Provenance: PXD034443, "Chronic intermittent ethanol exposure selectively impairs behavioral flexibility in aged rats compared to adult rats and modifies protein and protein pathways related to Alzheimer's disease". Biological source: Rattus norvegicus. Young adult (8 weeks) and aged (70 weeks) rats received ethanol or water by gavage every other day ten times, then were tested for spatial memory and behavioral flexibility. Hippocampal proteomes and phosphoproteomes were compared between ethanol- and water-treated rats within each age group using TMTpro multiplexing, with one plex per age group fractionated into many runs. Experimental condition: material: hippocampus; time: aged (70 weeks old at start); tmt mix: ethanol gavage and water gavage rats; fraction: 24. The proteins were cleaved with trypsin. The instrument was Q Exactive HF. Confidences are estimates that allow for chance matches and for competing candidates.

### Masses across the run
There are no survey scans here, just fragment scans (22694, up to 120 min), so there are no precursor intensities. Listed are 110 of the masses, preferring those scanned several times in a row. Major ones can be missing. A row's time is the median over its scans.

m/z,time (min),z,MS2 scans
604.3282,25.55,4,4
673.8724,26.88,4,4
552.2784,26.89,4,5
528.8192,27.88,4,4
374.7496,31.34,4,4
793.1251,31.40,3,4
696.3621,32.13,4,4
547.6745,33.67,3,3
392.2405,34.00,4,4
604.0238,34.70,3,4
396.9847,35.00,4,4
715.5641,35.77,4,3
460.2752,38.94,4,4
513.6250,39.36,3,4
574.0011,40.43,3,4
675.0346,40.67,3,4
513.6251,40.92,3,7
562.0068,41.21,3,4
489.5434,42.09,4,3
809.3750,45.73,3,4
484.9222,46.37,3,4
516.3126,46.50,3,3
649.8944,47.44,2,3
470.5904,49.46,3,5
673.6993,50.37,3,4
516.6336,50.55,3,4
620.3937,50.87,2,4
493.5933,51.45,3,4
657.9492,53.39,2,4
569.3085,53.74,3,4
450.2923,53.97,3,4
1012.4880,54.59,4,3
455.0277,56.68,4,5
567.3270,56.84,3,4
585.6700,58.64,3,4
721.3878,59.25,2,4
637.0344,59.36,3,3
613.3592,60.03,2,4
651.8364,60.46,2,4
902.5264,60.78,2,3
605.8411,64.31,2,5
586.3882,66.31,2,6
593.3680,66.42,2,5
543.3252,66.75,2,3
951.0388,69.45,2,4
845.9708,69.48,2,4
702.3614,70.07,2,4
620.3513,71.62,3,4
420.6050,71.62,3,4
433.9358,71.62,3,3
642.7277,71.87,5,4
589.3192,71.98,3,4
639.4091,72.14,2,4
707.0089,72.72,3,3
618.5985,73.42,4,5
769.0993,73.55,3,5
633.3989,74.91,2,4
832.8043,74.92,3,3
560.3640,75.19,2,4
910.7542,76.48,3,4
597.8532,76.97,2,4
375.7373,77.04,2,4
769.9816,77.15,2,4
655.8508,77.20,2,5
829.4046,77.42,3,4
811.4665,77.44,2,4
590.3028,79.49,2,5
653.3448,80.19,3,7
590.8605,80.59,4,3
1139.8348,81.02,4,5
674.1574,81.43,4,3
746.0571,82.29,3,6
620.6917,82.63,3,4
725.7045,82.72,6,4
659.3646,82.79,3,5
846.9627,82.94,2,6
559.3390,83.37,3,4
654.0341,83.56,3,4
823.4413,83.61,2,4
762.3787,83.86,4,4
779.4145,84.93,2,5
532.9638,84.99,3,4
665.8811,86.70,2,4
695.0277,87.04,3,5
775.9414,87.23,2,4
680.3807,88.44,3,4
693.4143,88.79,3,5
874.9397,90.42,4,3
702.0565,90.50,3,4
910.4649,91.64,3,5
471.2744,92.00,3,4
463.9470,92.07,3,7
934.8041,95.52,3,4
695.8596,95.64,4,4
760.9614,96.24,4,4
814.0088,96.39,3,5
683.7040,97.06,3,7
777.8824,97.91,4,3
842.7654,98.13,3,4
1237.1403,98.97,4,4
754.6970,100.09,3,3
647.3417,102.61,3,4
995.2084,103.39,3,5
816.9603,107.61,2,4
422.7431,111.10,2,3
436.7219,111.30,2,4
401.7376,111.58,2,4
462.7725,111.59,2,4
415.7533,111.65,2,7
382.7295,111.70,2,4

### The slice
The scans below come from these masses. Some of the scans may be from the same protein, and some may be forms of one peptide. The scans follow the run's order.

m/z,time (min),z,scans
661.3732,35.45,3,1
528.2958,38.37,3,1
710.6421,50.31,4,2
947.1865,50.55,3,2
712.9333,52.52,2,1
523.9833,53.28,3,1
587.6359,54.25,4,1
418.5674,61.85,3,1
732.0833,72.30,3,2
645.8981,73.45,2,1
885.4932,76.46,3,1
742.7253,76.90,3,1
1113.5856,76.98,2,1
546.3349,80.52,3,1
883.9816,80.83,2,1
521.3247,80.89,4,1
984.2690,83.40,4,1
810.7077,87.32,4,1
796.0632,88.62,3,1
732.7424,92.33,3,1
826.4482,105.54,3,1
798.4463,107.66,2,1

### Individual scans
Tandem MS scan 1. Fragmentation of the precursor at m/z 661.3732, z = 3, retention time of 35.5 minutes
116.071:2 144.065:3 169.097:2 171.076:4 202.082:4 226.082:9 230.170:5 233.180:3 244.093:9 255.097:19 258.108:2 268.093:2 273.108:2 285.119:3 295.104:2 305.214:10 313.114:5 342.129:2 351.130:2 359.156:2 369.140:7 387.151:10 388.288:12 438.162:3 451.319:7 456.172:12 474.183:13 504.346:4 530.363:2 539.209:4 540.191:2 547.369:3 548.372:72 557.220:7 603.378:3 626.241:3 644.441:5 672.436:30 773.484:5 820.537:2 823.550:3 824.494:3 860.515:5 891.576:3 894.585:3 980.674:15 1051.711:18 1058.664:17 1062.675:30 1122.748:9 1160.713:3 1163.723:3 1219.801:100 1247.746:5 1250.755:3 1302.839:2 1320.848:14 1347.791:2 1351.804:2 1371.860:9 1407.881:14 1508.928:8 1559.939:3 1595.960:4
Call: (ac)-TENSTSTPAAK(tmtpro)PK(tmtpro)
Posterior probability: 0.99
Protein: Histone H1.0 (H1-0, P43278)
Identified fragments: y(1)+ (451.319), y(2)+ (548.372), y(3)+ (980.674), y(4)+ (1051.711), y(5)+ (1122.748), y(6)+ (1219.801), y(7)+ (1320.848), y(8)+ (1407.881), y(9)+ (1508.928), y(10)+ (1595.960), b(1)+ (144.065), b(2)+ (273.108), b(3)+ (387.151), b(4)+ (474.183), y(2)-H2O+ (530.363), y(7)-H2O+ (1302.839), b(2)-H2O+ (255.097), b(3)-H2O+ (369.140), b(4)-H2O+ (456.172), b(5)-H2O+ (557.220), a(1)+ (116.071), a(3)+ (359.156), internal PA (169.097), internal NS (202.082), internal EN-H2O (226.082), internal EN (244.093), internal AK(tmtpro) (504.346), internal PAAK(tmtpro) (672.436), whole tag (305.214)

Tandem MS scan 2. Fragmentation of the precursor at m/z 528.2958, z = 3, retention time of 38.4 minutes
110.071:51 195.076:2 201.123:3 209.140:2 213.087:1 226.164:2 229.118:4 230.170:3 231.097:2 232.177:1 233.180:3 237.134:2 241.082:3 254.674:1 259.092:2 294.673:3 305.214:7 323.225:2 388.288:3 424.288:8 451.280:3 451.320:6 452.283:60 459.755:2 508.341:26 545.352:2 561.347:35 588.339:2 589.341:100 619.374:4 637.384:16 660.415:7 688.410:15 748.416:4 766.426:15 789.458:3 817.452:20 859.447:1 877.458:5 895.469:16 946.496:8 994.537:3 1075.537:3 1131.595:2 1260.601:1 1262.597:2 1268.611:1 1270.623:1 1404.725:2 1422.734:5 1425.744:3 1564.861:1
Call: (tmtpro)-FHVEEEGK(tmtpro)
Posterior probability: 0.99
Protein: Phosphoglycerate kinase 1 (Pgk1, P16617)
Identified fragments: y(1)+ (451.320), y(1)++ (226.164), y(2)+ (508.341), y(2)++ (254.674), y(3)+ (637.384), y(4)+ (766.426), y(5)+ (895.469), y(6)+ (994.537), y(7)+ (1131.595), b(1)+ (452.283), b(2)+ (589.341), b(3)+ (688.410), b(4)+ (817.452), b(5)+ (946.496), b(6)+ (1075.537), y(3)-H2O+ (619.374), y(4)-H2O+ (748.416), y(5)-H2O+ (877.458), a(1)+ (424.288), a(2)+ (561.347), a(3)+ (660.415), a(4)+ (789.458), internal VE-CO (201.123), internal HV-CO (209.140), internal VE (229.118), internal EE-CO (231.097), internal HV (237.134), internal EE-H2O (241.082), internal EE (259.092), imm. H (110.071), whole tag (305.214)

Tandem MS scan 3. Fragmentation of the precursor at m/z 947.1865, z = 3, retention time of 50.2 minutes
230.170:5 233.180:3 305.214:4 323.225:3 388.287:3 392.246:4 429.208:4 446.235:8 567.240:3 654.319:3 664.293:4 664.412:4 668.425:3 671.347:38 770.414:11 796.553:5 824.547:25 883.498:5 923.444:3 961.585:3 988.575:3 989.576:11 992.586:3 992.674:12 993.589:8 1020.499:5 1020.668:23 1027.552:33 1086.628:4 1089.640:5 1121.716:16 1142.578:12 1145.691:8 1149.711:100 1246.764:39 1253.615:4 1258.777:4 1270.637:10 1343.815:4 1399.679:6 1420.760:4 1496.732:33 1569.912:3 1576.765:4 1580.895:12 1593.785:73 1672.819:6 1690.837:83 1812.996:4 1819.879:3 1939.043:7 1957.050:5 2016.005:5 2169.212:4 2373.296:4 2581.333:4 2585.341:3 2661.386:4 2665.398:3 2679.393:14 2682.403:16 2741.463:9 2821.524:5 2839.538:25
Call: (tmtpro)-SK(tmtpro)PVEPPPEQN(deam)GSIVPQPSSR
Posterior probability: 0.99
Protein: Synaptosomal-associated protein 29 (Snap29, Q9Z2P6)
Identified fragments: y(4)+ (446.235), y(6)+ (671.347), y(7)+ (770.414), y(8)+ (883.498), y(10)+ (1027.552), y(11)+ (1142.578), y(12)+ (1270.637), y(13)+ (1399.679), y(14)+ (1496.732), y(15)+ (1593.785), y(16)+ (1690.837), y(17)+ (1819.879), y(19)+ (2016.005), b(1)+ (392.246), b(2)+ (824.547), b(4)+ (1020.668), b(5)+ (1149.711), b(6)+ (1246.764), b(7)+ (1343.815), b(9)+ (1569.912), b(11)+ (1812.996), b(13)+ (1957.050), b(15)+ (2169.212), y(4)-NH3+ (429.208), y(6)-NH3+ (654.319), y(12)-NH3+ (1253.615), y(15)-NH3+ (1576.765), y(16)-H2O+ (1672.819), b(13)-H2O+ (1939.043), a(2)+ (796.553), a(4)+ (992.674), a(5)+ (1121.716), precursor+ (2839.538), internal PPEQN(deam) (567.240), internal PPPEQN(deam) (664.293), whole tag (305.214)

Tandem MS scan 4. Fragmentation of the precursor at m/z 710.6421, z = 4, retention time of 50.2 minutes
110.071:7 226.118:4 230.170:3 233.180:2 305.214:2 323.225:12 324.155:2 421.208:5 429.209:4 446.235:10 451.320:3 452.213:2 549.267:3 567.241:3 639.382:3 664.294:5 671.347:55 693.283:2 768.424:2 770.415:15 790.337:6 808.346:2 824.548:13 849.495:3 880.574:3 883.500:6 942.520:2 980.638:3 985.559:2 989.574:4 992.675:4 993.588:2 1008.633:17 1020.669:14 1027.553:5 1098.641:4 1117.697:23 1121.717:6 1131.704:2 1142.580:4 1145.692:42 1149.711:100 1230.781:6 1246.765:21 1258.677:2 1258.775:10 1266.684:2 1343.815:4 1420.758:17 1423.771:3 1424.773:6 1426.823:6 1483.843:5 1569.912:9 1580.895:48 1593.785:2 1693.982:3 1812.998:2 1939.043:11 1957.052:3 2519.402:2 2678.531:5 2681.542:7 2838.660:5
Same neutral mass as scan 3, in a different charge state and at about the same time. Recurring here: scan 3's b(13)+, y(4)+, y(6)+, y(7)+, y(8)+, y(10)+, y(11)+ and y(15)+.
Call: (tmtpro)-SK(tmtpro)PVEPPPEQN(deam)GSIVPQPSSR
Posterior probability: 0.99
Protein: Synaptosomal-associated protein 29 (Snap29, Q9Z2P6)
Identified fragments: y(4)+ (446.235), y(6)+ (671.347), y(7)+ (770.415), y(8)+ (883.500), y(10)+ (1027.553), y(11)+ (1142.580), y(15)+ (1593.785), b(2)+ (824.548), b(4)+ (1020.669), b(5)+ (1149.711), b(6)+ (1246.765), b(7)+ (1343.815), b(9)+ (1569.912), b(10)++ (849.495), b(11)+ (1812.998), b(13)+ (1957.052), y(4)-NH3+ (429.209), b(5)-H2O+ (1131.704), b(13)-H2O+ (1939.043), a(4)+ (992.675), a(5)+ (1121.717), internal PQ (226.118), internal EPP (324.155), internal EPPP (421.208), internal PPEQ (452.213), internal PPPEQ (549.267), internal PPEQN(deam) (567.241), internal PPPEQN(deam) (664.294), whole tag (305.214)

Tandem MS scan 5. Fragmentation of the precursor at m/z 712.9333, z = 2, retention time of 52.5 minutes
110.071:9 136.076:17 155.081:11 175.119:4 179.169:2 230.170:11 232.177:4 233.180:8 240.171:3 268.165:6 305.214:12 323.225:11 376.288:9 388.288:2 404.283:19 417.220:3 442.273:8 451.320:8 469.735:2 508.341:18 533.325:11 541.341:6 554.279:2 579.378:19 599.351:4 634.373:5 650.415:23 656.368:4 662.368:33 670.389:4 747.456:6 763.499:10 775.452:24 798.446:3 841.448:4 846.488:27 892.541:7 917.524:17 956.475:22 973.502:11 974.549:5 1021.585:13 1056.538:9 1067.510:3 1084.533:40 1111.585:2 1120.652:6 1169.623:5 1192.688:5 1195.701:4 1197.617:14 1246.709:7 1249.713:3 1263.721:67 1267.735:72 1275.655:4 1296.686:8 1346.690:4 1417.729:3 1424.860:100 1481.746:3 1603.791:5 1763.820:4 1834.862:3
Call: (tmtpro)-VEEIAAGK(tmtpro)
Posterior probability: 0.99
Protein: Large ribosomal subunit protein eL20 (Rpl18a, P62718)
Identified fragments: y(1)+ (451.320), y(2)+ (508.341), y(3)+ (579.378), y(4)+ (650.415), y(5)+ (763.499), y(6)+ (892.541), y(7)+ (1021.585), b(1)+ (404.283), b(2)+ (533.325), b(3)+ (662.368), b(4)+ (775.452), b(5)+ (846.488), b(6)+ (917.524), b(7)+ (974.549), a(1)+ (376.288), a(3)+ (634.373), a(4)+ (747.456), precursor+ (1424.860), whole tag (305.214)

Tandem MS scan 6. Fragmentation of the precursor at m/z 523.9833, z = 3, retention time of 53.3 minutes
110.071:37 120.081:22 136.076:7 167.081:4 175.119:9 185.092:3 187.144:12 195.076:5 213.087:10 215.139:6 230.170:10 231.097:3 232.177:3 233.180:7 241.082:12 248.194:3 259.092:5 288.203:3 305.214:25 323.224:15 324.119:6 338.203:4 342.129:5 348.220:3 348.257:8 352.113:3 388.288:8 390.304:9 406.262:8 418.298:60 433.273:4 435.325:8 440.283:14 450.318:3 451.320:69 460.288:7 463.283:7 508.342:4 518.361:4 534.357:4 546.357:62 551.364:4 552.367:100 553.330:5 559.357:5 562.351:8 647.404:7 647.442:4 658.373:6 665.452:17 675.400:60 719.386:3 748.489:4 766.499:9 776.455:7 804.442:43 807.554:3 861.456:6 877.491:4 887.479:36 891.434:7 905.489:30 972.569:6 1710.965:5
Call: (tmtpro)-LQEETLTK(tmtpro)
Posterior probability: 0.99
Protein: KH domain-containing, RNA-binding, signal transduction-associated protein 3 (Khdrbs3, Q9JLP1)
Identified fragments: y(1)+ (451.320), y(2)+ (552.367), y(3)+ (665.452), y(4)+ (766.499), b(1)+ (418.298), b(2)+ (546.357), b(3)+ (675.400), b(4)+ (804.442), b(5)+ (905.489), y(2)-H2O+ (534.357), y(3)-H2O+ (647.442), y(4)-H2O+ (748.489), b(3)-NH3+ (658.373), b(5)-H2O+ (887.479), a(1)+ (390.304), a(2)+ (518.361), a(3)+ (647.404), a(5)+ (877.491), internal TL-CO (187.144), internal ET-H2O (213.087), internal TL (215.139), internal ET (231.097), internal EE-H2O (241.082), internal EE (259.092), whole tag (305.214)

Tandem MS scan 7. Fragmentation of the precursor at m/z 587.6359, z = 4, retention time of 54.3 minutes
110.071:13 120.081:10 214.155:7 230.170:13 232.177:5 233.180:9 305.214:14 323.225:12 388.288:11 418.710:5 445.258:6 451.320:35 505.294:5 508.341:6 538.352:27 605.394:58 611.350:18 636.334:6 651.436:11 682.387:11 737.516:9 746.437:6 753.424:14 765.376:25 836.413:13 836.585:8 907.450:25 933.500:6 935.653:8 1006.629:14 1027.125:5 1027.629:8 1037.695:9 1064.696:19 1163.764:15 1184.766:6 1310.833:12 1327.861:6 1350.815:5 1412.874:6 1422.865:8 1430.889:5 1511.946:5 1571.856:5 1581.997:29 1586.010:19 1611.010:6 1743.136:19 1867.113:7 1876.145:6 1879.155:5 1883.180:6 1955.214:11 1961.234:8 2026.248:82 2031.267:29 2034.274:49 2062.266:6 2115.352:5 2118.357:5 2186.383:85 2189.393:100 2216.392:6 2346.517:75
Call: (tmtpro)-K(tmtpro)VVEVFK(tmtpro)PGK(tmtpro)
Posterior probability: 0.99
Protein: S-adenosylmethionine decarboxylase proenzyme (Amd1, P17708)
Identified fragments: y(1)+ (451.320), y(2)+ (508.341), y(3)+ (605.394), y(4)+ (1037.695), y(5)+ (1184.766), y(7)+ (1412.874), y(8)+ (1511.946), y(9)+ (1611.010), b(1)+ (737.516), b(2)+ (836.585), b(3)+ (935.653), b(4)+ (1064.696), b(5)+ (1163.764), b(6)+ (1310.833), b(7)+ (1743.136), imm. F (120.081), whole tag (305.214)

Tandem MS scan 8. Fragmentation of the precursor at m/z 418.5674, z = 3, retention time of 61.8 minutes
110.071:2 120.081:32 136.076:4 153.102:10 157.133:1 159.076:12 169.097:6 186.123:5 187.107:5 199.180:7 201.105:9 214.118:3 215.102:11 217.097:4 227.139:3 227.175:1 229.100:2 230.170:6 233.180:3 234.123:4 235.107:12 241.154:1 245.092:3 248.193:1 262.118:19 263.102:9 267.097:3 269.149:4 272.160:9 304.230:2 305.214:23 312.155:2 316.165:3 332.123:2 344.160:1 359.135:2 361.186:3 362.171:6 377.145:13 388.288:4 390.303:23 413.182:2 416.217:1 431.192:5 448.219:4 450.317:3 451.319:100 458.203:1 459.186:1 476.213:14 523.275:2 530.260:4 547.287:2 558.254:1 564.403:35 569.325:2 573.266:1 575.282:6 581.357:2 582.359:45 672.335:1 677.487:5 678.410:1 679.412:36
Call: VDFNVPMK(tmtpro)
Posterior probability: 0.99
Protein: Phosphoglycerate kinase 1 (Pgk1, P16617)
Identified fragments: y(1)+ (451.319), y(2)+ (582.359), y(3)+ (679.412), b(2)+ (215.102), b(3)+ (362.171), b(4)+ (476.213), b(5)+ (575.282), b(6)+ (672.335), b(3)-H2O+ (344.160), b(4)-H2O+ (458.203), b(4)-NH3+ (459.186), b(5)-NH3+ (558.254), a(2)+ (187.107), a(4)+ (448.219), a(5)+ (547.287), internal NV-CO (186.123), internal PM-CO (201.105), internal NV (214.118), internal PM (229.100), internal FN-CO (234.123), internal DF-CO (235.107), internal FN (262.118), internal DF (263.102), internal FNV (361.186), internal DFN (377.145), imm. F (120.081), whole tag (305.214)

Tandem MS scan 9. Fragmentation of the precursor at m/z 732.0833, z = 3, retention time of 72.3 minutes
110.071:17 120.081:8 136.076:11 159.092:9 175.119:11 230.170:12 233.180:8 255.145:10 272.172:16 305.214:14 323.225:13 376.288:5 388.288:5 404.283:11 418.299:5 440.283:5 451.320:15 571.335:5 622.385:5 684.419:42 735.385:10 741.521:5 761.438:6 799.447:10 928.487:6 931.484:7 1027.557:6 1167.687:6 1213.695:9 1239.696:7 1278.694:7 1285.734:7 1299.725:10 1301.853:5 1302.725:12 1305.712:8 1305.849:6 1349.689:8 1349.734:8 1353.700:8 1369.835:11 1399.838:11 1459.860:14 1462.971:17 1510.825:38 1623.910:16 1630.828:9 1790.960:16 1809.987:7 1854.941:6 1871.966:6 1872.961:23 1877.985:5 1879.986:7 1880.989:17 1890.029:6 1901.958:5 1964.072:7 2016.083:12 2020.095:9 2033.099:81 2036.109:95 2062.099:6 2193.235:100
Call: (tmtpro)-VSEDK(tmtpro)VEDIWIPR
Posterior probability: 0.99
Protein: ArfGAP with RhoGAP domain, ankyrin repeat and PH domain 2 (Arap2, A0ABK0LIB6)
Identified fragments: y(1)+ (175.119), y(2)+ (272.172), y(4)+ (571.335), y(5)+ (684.419), y(6)+ (799.447), y(7)+ (928.487), y(8)+ (1027.557), y(9)+ (1459.860), y(12)+ (1790.960), b(1)+ (404.283), b(4)+ (735.385), b(5)+ (1167.687), b(8)+ (1510.825), b(9)+ (1623.910), b(10)+ (1809.987), y(2)-NH3+ (255.145), a(1)+ (376.288), imm. W (159.092), whole tag (305.214)

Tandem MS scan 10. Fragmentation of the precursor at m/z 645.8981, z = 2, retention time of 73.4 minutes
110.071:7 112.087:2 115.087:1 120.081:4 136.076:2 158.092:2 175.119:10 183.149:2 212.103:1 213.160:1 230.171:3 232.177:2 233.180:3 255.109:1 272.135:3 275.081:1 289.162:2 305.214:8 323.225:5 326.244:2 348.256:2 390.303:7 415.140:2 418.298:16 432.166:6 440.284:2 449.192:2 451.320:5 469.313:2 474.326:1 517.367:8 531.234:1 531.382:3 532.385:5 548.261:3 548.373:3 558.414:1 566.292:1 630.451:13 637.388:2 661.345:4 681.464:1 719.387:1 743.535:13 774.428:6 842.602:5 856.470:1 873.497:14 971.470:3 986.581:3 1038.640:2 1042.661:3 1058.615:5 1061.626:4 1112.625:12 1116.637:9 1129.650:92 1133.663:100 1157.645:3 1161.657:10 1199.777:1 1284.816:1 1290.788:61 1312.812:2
Call: (tmtpro)-IVLLVC(cam)NR
Posterior probability: 0.99
Protein: ubiquitinyl hydrolase 1 (Usp31, D3ZU27)
Identified fragments: y(1)+ (175.119), y(2)+ (289.162), y(3)+ (449.192), y(4)+ (548.261), y(5)+ (661.345), y(6)+ (774.428), y(7)+ (873.497), b(1)+ (418.298), b(2)+ (517.367), b(3)+ (630.451), b(4)+ (743.535), b(5)+ (842.602), y(1)-NH3+ (158.092), y(2)-NH3+ (272.135), y(3)-NH3+ (432.166), y(4)-NH3+ (531.234), y(7)-NH3+ (856.470), a(1)+ (390.303), precursor-NH3++ (637.388), precursor+ (1290.788), internal VLL (326.244), imm. R-NH3 (112.087), whole tag (305.214)

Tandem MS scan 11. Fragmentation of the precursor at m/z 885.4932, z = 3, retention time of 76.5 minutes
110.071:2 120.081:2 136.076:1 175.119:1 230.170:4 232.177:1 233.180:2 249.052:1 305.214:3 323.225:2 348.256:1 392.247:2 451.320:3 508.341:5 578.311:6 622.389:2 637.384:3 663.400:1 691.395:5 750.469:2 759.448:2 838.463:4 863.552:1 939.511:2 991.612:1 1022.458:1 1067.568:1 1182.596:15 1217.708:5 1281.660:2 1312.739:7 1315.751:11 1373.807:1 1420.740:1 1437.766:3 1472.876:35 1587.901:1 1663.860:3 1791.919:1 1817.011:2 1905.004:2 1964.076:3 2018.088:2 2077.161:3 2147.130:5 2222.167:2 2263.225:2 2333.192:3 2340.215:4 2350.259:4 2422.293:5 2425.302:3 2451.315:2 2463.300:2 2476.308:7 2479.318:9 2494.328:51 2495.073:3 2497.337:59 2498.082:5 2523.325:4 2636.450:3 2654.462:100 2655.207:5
Call: (tmtpro)-SGEIFTQDVRPEQLLEGK(tmtpro)
Posterior probability: 0.99
Protein: Caskin-2 (Caskin2, A6HKQ8)
Identified fragments: y(1)+ (451.320), y(2)+ (508.341), y(3)+ (637.384), y(4)+ (750.469), y(5)+ (863.552), y(6)+ (991.612), y(8)+ (1217.708), y(9)+ (1373.807), y(10)+ (1472.876), y(11)+ (1587.901), y(13)+ (1817.011), y(14)+ (1964.076), y(15)+ (2077.161), y(17)+ (2263.225), b(1)+ (392.247), b(3)+ (578.311), b(4)+ (691.395), b(5)+ (838.463), b(6)+ (939.511), b(7)+ (1067.568), b(8)+ (1182.596), b(9)+ (1281.660), b(10)+ (1437.766), b(12)+ (1663.860), b(13)+ (1791.919), b(14)+ (1905.004), b(15)+ (2018.088), b(16)+ (2147.130), b(10)-NH3+ (1420.740), a(4)+ (663.400), precursor+ (2654.462), imm. F (120.081), whole tag (305.214)

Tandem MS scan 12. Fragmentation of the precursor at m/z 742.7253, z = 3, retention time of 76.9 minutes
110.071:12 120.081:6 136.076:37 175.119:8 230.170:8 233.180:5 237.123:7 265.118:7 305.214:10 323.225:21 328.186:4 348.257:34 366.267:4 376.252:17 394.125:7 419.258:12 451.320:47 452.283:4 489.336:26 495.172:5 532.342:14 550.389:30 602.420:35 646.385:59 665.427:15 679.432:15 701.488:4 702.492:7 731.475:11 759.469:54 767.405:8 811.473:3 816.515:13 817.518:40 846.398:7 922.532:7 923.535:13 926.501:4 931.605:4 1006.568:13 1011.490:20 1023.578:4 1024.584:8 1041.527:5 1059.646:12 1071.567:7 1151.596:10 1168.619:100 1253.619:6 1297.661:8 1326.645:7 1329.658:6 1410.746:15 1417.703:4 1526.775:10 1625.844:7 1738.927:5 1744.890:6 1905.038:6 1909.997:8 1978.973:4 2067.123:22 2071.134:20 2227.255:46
Call: (tmtpro)-NINIYTYDDMEVK(tmtpro)
Posterior probability: 0.99
Protein: Stathmin-2 (Stmn2, P21818)
Identified fragments: y(1)+ (451.320), y(2)+ (550.389), y(3)+ (679.432), b(1)+ (419.258), b(2)+ (532.342), b(3)+ (646.385), b(4)+ (759.469), b(5)+ (922.532), b(6)+ (1023.578), a(4)+ (731.475), internal YDD (394.125), internal TYDD (495.172), imm. Y (136.076), whole tag (305.214)

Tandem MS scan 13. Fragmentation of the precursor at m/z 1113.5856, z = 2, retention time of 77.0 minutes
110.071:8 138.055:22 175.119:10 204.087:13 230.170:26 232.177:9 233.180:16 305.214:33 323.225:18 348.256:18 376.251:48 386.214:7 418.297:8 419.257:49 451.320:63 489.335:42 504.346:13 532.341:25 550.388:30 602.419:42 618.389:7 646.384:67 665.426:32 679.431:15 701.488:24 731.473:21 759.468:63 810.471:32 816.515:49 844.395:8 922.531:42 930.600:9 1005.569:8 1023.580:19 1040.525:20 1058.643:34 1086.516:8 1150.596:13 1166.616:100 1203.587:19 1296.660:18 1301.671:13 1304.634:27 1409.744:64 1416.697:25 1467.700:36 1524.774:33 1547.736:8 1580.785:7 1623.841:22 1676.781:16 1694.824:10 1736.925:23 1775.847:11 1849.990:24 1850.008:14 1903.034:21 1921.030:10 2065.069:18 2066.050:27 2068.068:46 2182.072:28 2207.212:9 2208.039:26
The same neutral mass as scan 12, at another charge and at about the same time. The peaks in common include that scan's b(2)+, b(3)+, b(4)+, b(5)+, b(6)+, y(1)+, y(2)+ and y(3)+.
Call: (tmtpro)-NINIYTYDDMEVK(tmtpro)
Posterior probability: 0.99
Protein: Stathmin-2 (Stmn2, P21818)
Identified fragments: y(1)+ (451.320), y(2)+ (550.388), y(3)+ (679.431), y(4)+ (810.471), y(6)+ (1040.525), y(7)+ (1203.587), y(8)+ (1304.634), y(9)+ (1467.700), y(10)+ (1580.785), y(11)+ (1694.824), b(1)+ (419.257), b(2)+ (532.341), b(3)+ (646.384), b(4)+ (759.468), b(5)+ (922.531), b(6)+ (1023.580), b(8)+ (1301.671), b(9)+ (1416.697), b(10)+ (1547.736), b(11)+ (1676.781), b(12)+ (1775.847), b(6)-H2O+ (1005.569), a(2)+ (504.346), a(3)+ (618.389), a(4)+ (731.473), whole tag (305.214)

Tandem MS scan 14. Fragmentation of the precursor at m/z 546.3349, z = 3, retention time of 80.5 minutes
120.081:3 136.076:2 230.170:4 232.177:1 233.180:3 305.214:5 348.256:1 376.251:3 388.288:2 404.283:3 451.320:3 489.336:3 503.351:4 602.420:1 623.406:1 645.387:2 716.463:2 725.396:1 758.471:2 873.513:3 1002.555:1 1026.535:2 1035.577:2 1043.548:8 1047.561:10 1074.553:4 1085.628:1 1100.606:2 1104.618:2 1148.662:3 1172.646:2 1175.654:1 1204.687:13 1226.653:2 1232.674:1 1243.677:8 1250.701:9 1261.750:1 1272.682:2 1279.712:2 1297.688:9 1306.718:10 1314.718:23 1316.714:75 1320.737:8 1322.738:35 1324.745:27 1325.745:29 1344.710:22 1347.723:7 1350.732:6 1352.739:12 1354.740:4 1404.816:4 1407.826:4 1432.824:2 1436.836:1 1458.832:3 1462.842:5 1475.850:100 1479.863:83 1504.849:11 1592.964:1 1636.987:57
Call: unassigned

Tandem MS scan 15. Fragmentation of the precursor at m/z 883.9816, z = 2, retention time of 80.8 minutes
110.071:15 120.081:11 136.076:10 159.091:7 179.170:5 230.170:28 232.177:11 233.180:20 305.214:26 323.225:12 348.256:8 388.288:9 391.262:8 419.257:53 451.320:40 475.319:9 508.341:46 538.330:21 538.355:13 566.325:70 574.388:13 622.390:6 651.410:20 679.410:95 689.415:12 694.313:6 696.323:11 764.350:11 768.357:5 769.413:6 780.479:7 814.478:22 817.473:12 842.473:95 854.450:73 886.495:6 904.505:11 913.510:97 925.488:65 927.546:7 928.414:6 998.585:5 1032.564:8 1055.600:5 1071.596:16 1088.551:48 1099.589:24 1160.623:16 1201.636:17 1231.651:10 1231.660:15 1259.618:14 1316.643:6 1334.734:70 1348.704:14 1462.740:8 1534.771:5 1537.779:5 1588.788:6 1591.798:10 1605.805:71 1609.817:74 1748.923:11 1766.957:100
Call: (tmtpro)-NFLYAWC(cam)GK(tmtpro)
Posterior probability: 0.99
Protein: ATP-dependent RNA helicase A (Dhx9, A0A8I6ABZ7)
Identified fragments: y(1)+ (451.320), y(2)+ (508.341), y(4)+ (854.450), y(5)+ (925.488), y(6)+ (1088.551), y(7)+ (1201.636), y(8)+ (1348.704), b(1)+ (419.257), b(2)+ (566.325), b(3)+ (679.410), b(4)+ (842.473), b(5)+ (913.510), b(6)+ (1099.589), b(7)+ (1259.618), b(8)+ (1316.643), a(1)+ (391.262), a(2)+ (538.330), a(3)+ (651.410), a(4)+ (814.478), a(6)+ (1071.596), precursor+ (1766.957), imm. F (120.081), imm. Y (136.076), imm. W (159.091), whole tag (305.214)
Probable second peptide in the scan: (tmtpro)-GIVDQSQQAYQEAFEISK(tmtpro)/3 at m/z 883.81, with b(2)+ (475.319), y(2)+ (538.355), b(3)+ (574.388), b(4)+ (689.415), y(4)+ (780.479), b(5)+ (817.473), b(6)+ (904.505), y(5)+ (927.546), y(6)+ (998.585), b(7)+ (1032.564), b(8)+ (1160.623), b(9)+ (1231.660)

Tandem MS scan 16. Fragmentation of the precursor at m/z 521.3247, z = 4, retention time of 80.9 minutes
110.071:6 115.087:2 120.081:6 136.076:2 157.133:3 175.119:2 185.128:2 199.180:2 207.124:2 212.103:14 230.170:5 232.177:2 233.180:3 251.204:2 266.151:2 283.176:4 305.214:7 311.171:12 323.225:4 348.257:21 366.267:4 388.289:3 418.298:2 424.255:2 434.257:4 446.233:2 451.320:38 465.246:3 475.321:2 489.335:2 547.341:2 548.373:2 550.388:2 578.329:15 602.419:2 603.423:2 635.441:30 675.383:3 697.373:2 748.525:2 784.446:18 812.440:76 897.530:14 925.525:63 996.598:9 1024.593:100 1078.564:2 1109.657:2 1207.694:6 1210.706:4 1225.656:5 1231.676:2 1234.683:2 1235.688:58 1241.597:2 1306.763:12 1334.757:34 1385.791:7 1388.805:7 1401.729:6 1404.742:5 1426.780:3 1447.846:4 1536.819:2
Call: (tmtpro)-C(cam)LPHIVPNVLLAK(tmtpro)
Posterior probability: 0.99
Protein: RAB11-binding protein RELCH (Relch, A0A8I5ZRA1)
Identified fragments: y(1)+ (451.320), y(3)+ (635.441), y(4)+ (748.525), b(1)+ (465.246), b(2)+ (578.329), b(3)+ (675.383), b(4)+ (812.440), b(5)+ (925.525), b(6)+ (1024.593), b(8)+ (1235.688), b(9)+ (1334.757), b(10)+ (1447.846), a(4)+ (784.446), a(5)+ (897.530), a(6)+ (996.598), a(8)+ (1207.694), a(9)+ (1306.763), internal LA-CO (157.133), internal LA (185.128), internal PN (212.103), internal VPN (311.171), internal IVPN (424.255), imm. H (110.071), whole tag (305.214)

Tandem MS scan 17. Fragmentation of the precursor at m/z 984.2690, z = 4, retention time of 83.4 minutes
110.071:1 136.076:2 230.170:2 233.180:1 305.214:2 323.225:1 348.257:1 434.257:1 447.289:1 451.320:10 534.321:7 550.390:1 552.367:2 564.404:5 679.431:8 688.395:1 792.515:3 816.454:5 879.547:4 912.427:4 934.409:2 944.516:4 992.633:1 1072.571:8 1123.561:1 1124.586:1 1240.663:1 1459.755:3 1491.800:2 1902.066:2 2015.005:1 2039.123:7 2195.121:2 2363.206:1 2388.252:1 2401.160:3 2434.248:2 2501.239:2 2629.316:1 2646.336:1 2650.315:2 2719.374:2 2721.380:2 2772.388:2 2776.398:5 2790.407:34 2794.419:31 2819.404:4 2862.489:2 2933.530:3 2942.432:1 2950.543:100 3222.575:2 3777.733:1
Call: (tmtpro)-AASPGQQQPALATALC(cam)SHTPAASEYELSLDLK(tmtpro)
Posterior probability: 0.99
Protein: IQ motif and SEC7 domain-containing protein 3 (Iqsec3, Q76M68)
Identified fragments: y(1)+ (451.320), y(2)+ (564.404), y(3)+ (679.431), y(4)+ (792.515), y(5)+ (879.547), y(6)+ (992.633), y(24)+ (2862.489), b(2)+ (447.289), b(3)+ (534.321), b(5)+ (688.395), b(6)+ (816.454), b(7)+ (944.516), b(8)+ (1072.571), b(10)+ (1240.663), b(19)+ (2195.121), b(21)+ (2363.206), b(22)+ (2434.248), b(24)+ (2650.315), b(26)+ (2942.432), a(1)+ (348.257), imm. H (110.071), imm. Y (136.076), whole tag (305.214)

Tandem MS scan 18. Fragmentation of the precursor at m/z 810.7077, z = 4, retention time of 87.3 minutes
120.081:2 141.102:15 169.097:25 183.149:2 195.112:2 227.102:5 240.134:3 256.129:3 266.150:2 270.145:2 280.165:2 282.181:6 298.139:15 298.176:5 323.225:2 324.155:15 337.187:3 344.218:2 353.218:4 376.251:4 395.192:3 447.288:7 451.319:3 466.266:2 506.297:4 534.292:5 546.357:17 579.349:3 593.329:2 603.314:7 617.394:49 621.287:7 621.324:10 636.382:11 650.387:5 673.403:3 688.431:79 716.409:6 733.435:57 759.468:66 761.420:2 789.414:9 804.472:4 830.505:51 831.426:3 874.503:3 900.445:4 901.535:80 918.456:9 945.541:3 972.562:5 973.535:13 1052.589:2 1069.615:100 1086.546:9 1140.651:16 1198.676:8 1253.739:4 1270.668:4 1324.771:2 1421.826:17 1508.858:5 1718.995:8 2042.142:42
Call: (tmtpro)-AAVAAAAAPAEPPEPLSPALAPAPAPPGPLPR
Posterior probability: 0.99
Protein: SH3 and multiple ankyrin repeat domains 3 (Shank3, A0A0U1RRP5)
Identified fragments: y(6)+ (636.382), y(7)+ (733.435), y(8)+ (804.472), y(10)+ (972.562), y(12)+ (1140.651), y(13)+ (1253.739), y(14)+ (1324.771), y(15)+ (1421.826), y(16)+ (1508.858), y(18)+ (1718.995), y(21)+ (2042.142), b(1)+ (376.251), b(2)+ (447.288), b(3)+ (546.357), b(4)+ (617.394), b(5)+ (688.431), b(6)+ (759.468), b(7)+ (830.505), b(8)+ (901.535), b(11)+ (1198.676), y(7)-NH3+ (716.409), y(11)-NH3+ (1052.589), internal AP-CO (141.102), internal AP (169.097), internal PP (195.112), internal EP (227.102), internal AAP (240.134), internal SPA (256.129), internal PAP (266.150), internal PLS-H2O (280.165), internal PAL (282.181), internal PAE (298.139), internal PLS (298.176), internal EPP (324.155), internal APAP (337.187), internal PALA (353.218), internal PAEP (395.192), internal PLSPA (466.266), internal PPEPL (534.292), internal PLSPAL (579.349), internal PAEPPE (621.287), internal PPEPLS (621.324)

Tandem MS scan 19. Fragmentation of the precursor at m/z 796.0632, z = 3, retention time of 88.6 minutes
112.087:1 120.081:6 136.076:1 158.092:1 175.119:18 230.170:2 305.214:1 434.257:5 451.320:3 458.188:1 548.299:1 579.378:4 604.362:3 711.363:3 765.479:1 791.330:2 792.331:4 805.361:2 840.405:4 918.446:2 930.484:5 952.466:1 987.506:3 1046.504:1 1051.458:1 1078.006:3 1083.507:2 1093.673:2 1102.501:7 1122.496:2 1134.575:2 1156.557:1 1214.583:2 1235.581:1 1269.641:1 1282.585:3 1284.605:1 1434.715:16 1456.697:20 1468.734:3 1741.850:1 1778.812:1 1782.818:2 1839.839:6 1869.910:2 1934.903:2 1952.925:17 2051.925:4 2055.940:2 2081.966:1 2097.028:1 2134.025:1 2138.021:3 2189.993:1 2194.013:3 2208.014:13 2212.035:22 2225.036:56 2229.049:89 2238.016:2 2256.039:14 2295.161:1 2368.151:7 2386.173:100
Call: (tmtpro)-EIGPNDGFLAQLC(cam)QLNDR with a sodium ion in place of a proton (+21.982 Da); the site is not settled
Posterior probability: 0.90
Protein: Dual specificity protein phosphatase (Dusp3, A0ABK0LDS2)
Identified fragments: y(1)+ (175.119), y(6)+ (805.361), y(7)+ (918.446), y(8)+ (1046.504), y(12)+ (1434.715), y(15)+ (1782.818), y(16)+ (1839.839), y(17)+ (1952.925), b(1)+ (434.257), b(3)+ (604.362), b(6)+ (952.466), b(8)+ (1156.557), b(9)+ (1269.641), b(11)+ (1468.734), b(13)+ (1741.850), b(14)+ (1869.910), b(16)+ (2097.028), y(1)-NH3+ (158.092), y(17)-H2O+ (1934.903), precursor+ (2386.173), imm. R-NH3 (112.087), imm. F (120.081), whole tag (305.214)

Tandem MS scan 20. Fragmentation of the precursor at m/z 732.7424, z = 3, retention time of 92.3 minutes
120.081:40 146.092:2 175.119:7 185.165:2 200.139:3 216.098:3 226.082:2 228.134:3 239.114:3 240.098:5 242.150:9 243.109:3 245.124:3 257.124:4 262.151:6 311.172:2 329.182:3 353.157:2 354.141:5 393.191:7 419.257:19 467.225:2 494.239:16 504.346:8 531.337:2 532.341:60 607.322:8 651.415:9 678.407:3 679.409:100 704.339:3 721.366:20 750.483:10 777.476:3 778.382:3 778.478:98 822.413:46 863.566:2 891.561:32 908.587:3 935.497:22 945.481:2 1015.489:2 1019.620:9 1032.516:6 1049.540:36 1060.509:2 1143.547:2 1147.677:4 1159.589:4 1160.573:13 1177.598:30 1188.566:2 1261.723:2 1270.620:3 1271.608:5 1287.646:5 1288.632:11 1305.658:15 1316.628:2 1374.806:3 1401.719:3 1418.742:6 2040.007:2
Call: (tmtpro)-NIFVLQQNLTNITMSR
Posterior probability: 0.99
Protein: Exocyst complex component 4 (Exoc4, Q62824)
Identified fragments: y(1)+ (175.119), y(2)+ (262.151), y(3)+ (393.191), y(4)+ (494.239), y(5)+ (607.322), y(6)+ (721.366), y(7)+ (822.413), y(8)+ (935.497), y(9)+ (1049.540), y(10)+ (1177.598), y(11)+ (1305.658), y(12)+ (1418.742), b(1)+ (419.257), b(2)+ (532.341), b(3)+ (679.409), b(4)+ (778.478), b(5)+ (891.561), b(6)+ (1019.620), b(7)+ (1147.677), b(8)+ (1261.723), b(9)+ (1374.806), y(2)-NH3+ (245.124), y(6)-NH3+ (704.339), y(9)-NH3+ (1032.516), y(10)-H2O+ (1159.589), y(10)-NH3+ (1160.573), y(11)-H2O+ (1287.646), y(11)-NH3+ (1288.632), y(12)-NH3+ (1401.719), a(2)+ (504.346), a(3)+ (651.415), a(4)+ (750.483), a(5)+ (863.566), internal NL-CO (200.139), internal TN (216.098), internal NL (228.134), internal LQ (242.150), internal QN (243.109), internal QQ (257.124), internal NLT-H2O (311.172), internal NLT (329.182), imm. F (120.081)

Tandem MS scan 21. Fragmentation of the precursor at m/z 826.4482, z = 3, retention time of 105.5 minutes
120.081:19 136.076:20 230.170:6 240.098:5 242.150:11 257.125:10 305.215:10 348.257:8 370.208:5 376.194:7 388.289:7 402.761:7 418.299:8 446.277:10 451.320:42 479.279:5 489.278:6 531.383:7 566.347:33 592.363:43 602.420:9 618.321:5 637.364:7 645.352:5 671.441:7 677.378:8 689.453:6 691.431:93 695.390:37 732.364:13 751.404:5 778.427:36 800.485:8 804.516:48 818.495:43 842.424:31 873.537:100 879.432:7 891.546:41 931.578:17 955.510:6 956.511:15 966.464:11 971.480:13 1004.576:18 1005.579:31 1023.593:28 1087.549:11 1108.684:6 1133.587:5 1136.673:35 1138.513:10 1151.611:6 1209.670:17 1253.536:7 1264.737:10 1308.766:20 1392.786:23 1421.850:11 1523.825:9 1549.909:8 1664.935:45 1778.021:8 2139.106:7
Call: (tmtpro)-SSLVLSMLQQMLM(ox)EDK(tmtpro)
Posterior probability: 0.99
Protein: RAB11-binding protein RELCH (Relch, A0A8I5ZRA1)
Identified fragments: y(1)+ (451.320), y(2)+ (566.347), y(3)+ (695.390), y(4)+ (842.424), y(5)+ (955.510), b(2)+ (479.279), b(3)+ (592.363), b(4)+ (691.431), b(5)+ (804.516), b(6)+ (891.546), y(3)-H2O+ (677.378), y(4)-CH4SO+ (778.427), b(6)-H2O+ (873.537), b(7)-H2O+ (1004.576), internal LQ (242.150), internal QQ (257.125), internal LQQ (370.208), whole tag (305.215)

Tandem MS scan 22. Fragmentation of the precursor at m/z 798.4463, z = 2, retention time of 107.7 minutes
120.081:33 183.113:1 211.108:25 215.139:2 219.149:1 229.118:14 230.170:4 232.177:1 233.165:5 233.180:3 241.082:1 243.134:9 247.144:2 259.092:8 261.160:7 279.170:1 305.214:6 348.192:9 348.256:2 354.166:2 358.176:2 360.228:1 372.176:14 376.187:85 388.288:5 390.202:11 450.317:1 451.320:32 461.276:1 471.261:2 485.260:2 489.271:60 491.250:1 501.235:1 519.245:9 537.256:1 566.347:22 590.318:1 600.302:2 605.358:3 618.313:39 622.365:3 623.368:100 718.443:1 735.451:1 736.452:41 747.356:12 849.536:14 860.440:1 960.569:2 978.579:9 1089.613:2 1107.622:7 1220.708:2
Call: (ac)-SVFLEELLGDK(tmtpro)
Posterior probability: 0.99
Protein: Nucleoredoxin (Nxn, A0A8I6A4C2)
Identified fragments: y(1)+ (451.320), y(2)+ (566.347), y(3)+ (623.368), y(4)+ (736.452), y(5)+ (849.536), y(6)+ (978.579), y(7)+ (1107.622), y(8)+ (1220.708), b(2)+ (229.118), b(3)+ (376.187), b(4)+ (489.271), b(5)+ (618.313), b(6)+ (747.356), b(7)+ (860.440), y(3)-H2O+ (605.358), y(4)-H2O+ (718.443), y(6)-H2O+ (960.569), y(7)-H2O+ (1089.613), b(2)-H2O+ (211.108), b(3)-H2O+ (358.176), b(4)-H2O+ (471.261), b(5)-H2O+ (600.302), a(3)+ (348.192), a(4)+ (461.276), a(5)+ (590.318), internal LE-CO (215.139), internal VF-CO (219.149), internal FL-CO (233.165), internal EE-H2O (241.082), internal LE (243.134), internal VF (247.144), internal EE (259.092), internal FL (261.160), internal LEE-H2O (354.166), internal VFL (360.228), internal LEE (372.176), internal FLE (390.202), internal LEEL (485.260), internal FLEE (519.245), imm. F (120.081), whole tag (305.214)

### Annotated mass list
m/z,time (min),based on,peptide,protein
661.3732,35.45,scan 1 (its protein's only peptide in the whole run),(ac)-TENSTSTPAAK(tmtpro)PK(tmtpro),H1-0 (rests on one peptide)
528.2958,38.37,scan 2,(tmtpro)-FHVEEEGK(tmtpro),Pgk1
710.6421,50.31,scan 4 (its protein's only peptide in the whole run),(tmtpro)-SK(tmtpro)PVEPPPEQN(deam)GSIVPQPSSR,Snap29 (rests on one peptide)
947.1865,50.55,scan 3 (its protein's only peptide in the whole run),(tmtpro)-SK(tmtpro)PVEPPPEQN(deam)GSIVPQPSSR,Snap29 (rests on one peptide)
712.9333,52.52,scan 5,(tmtpro)-VEEIAAGK(tmtpro),Rpl18a
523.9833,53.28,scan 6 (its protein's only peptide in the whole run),(tmtpro)-LQEETLTK(tmtpro),Khdrbs3 (rests on one peptide)
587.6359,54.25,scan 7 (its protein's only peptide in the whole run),(tmtpro)-K(tmtpro)VVEVFK(tmtpro)PGK(tmtpro),Amd1 (rests on one peptide)
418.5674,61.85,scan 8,VDFNVPMK(tmtpro),Pgk1
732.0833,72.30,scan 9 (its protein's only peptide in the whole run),(tmtpro)-VSEDK(tmtpro)VEDIWIPR,Arap2 (rests on one peptide)
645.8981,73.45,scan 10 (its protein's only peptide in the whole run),(tmtpro)-IVLLVC(cam)NR,Usp31 (rests on one peptide)
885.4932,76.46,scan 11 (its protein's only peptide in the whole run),(tmtpro)-SGEIFTQDVRPEQLLEGK(tmtpro),Caskin2 (rests on one peptide)
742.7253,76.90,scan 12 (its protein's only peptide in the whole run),(tmtpro)-NINIYTYDDMEVK(tmtpro),Stmn2 (rests on one peptide)
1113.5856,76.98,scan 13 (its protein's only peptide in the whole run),(tmtpro)-NINIYTYDDMEVK(tmtpro),Stmn2 (rests on one peptide)
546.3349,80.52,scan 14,not assigned,-
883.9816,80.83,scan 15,(tmtpro)-NFLYAWC(cam)GK(tmtpro),Dhx9
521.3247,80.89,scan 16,(tmtpro)-C(cam)LPHIVPNVLLAK(tmtpro),Relch
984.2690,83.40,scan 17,(tmtpro)-AASPGQQQPALATALC(cam)SHTPAASEYELSLDLK(tmtpro),Iqsec3
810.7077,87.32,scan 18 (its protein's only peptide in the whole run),(tmtpro)-AAVAAAAAPAEPPEPLSPALAPAPAPPGPLPR,Shank3 (rests on one peptide)
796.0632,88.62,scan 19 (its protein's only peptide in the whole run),(tmtpro)-EIGPNDGFLAQLC(cam)QLNDR + a sodium ion in place of a proton (+21.982 Da) (site open),Dusp3 (rests on one peptide)
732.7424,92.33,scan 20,(tmtpro)-NIFVLQQNLTNITMSR,Exoc4
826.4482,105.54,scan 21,(tmtpro)-SSLVLSMLQQMLM(ox)EDK(tmtpro),Relch
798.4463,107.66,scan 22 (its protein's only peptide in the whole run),(ac)-SVFLEELLGDK(tmtpro),Nxn (rests on one peptide)

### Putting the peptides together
- Scans 2 and 8: 2 peptides of Phosphoglycerate kinase 1 (Pgk1, P16617). These scans cover residues 23-30 and 124-131 of its 417 residues.
- Scans 16 and 21: 2 peptides of RAB11-binding protein RELCH (Relch, A0A8I5ZRA1). These scans cover residues 528-540 and 647-662 of its 1226 residues.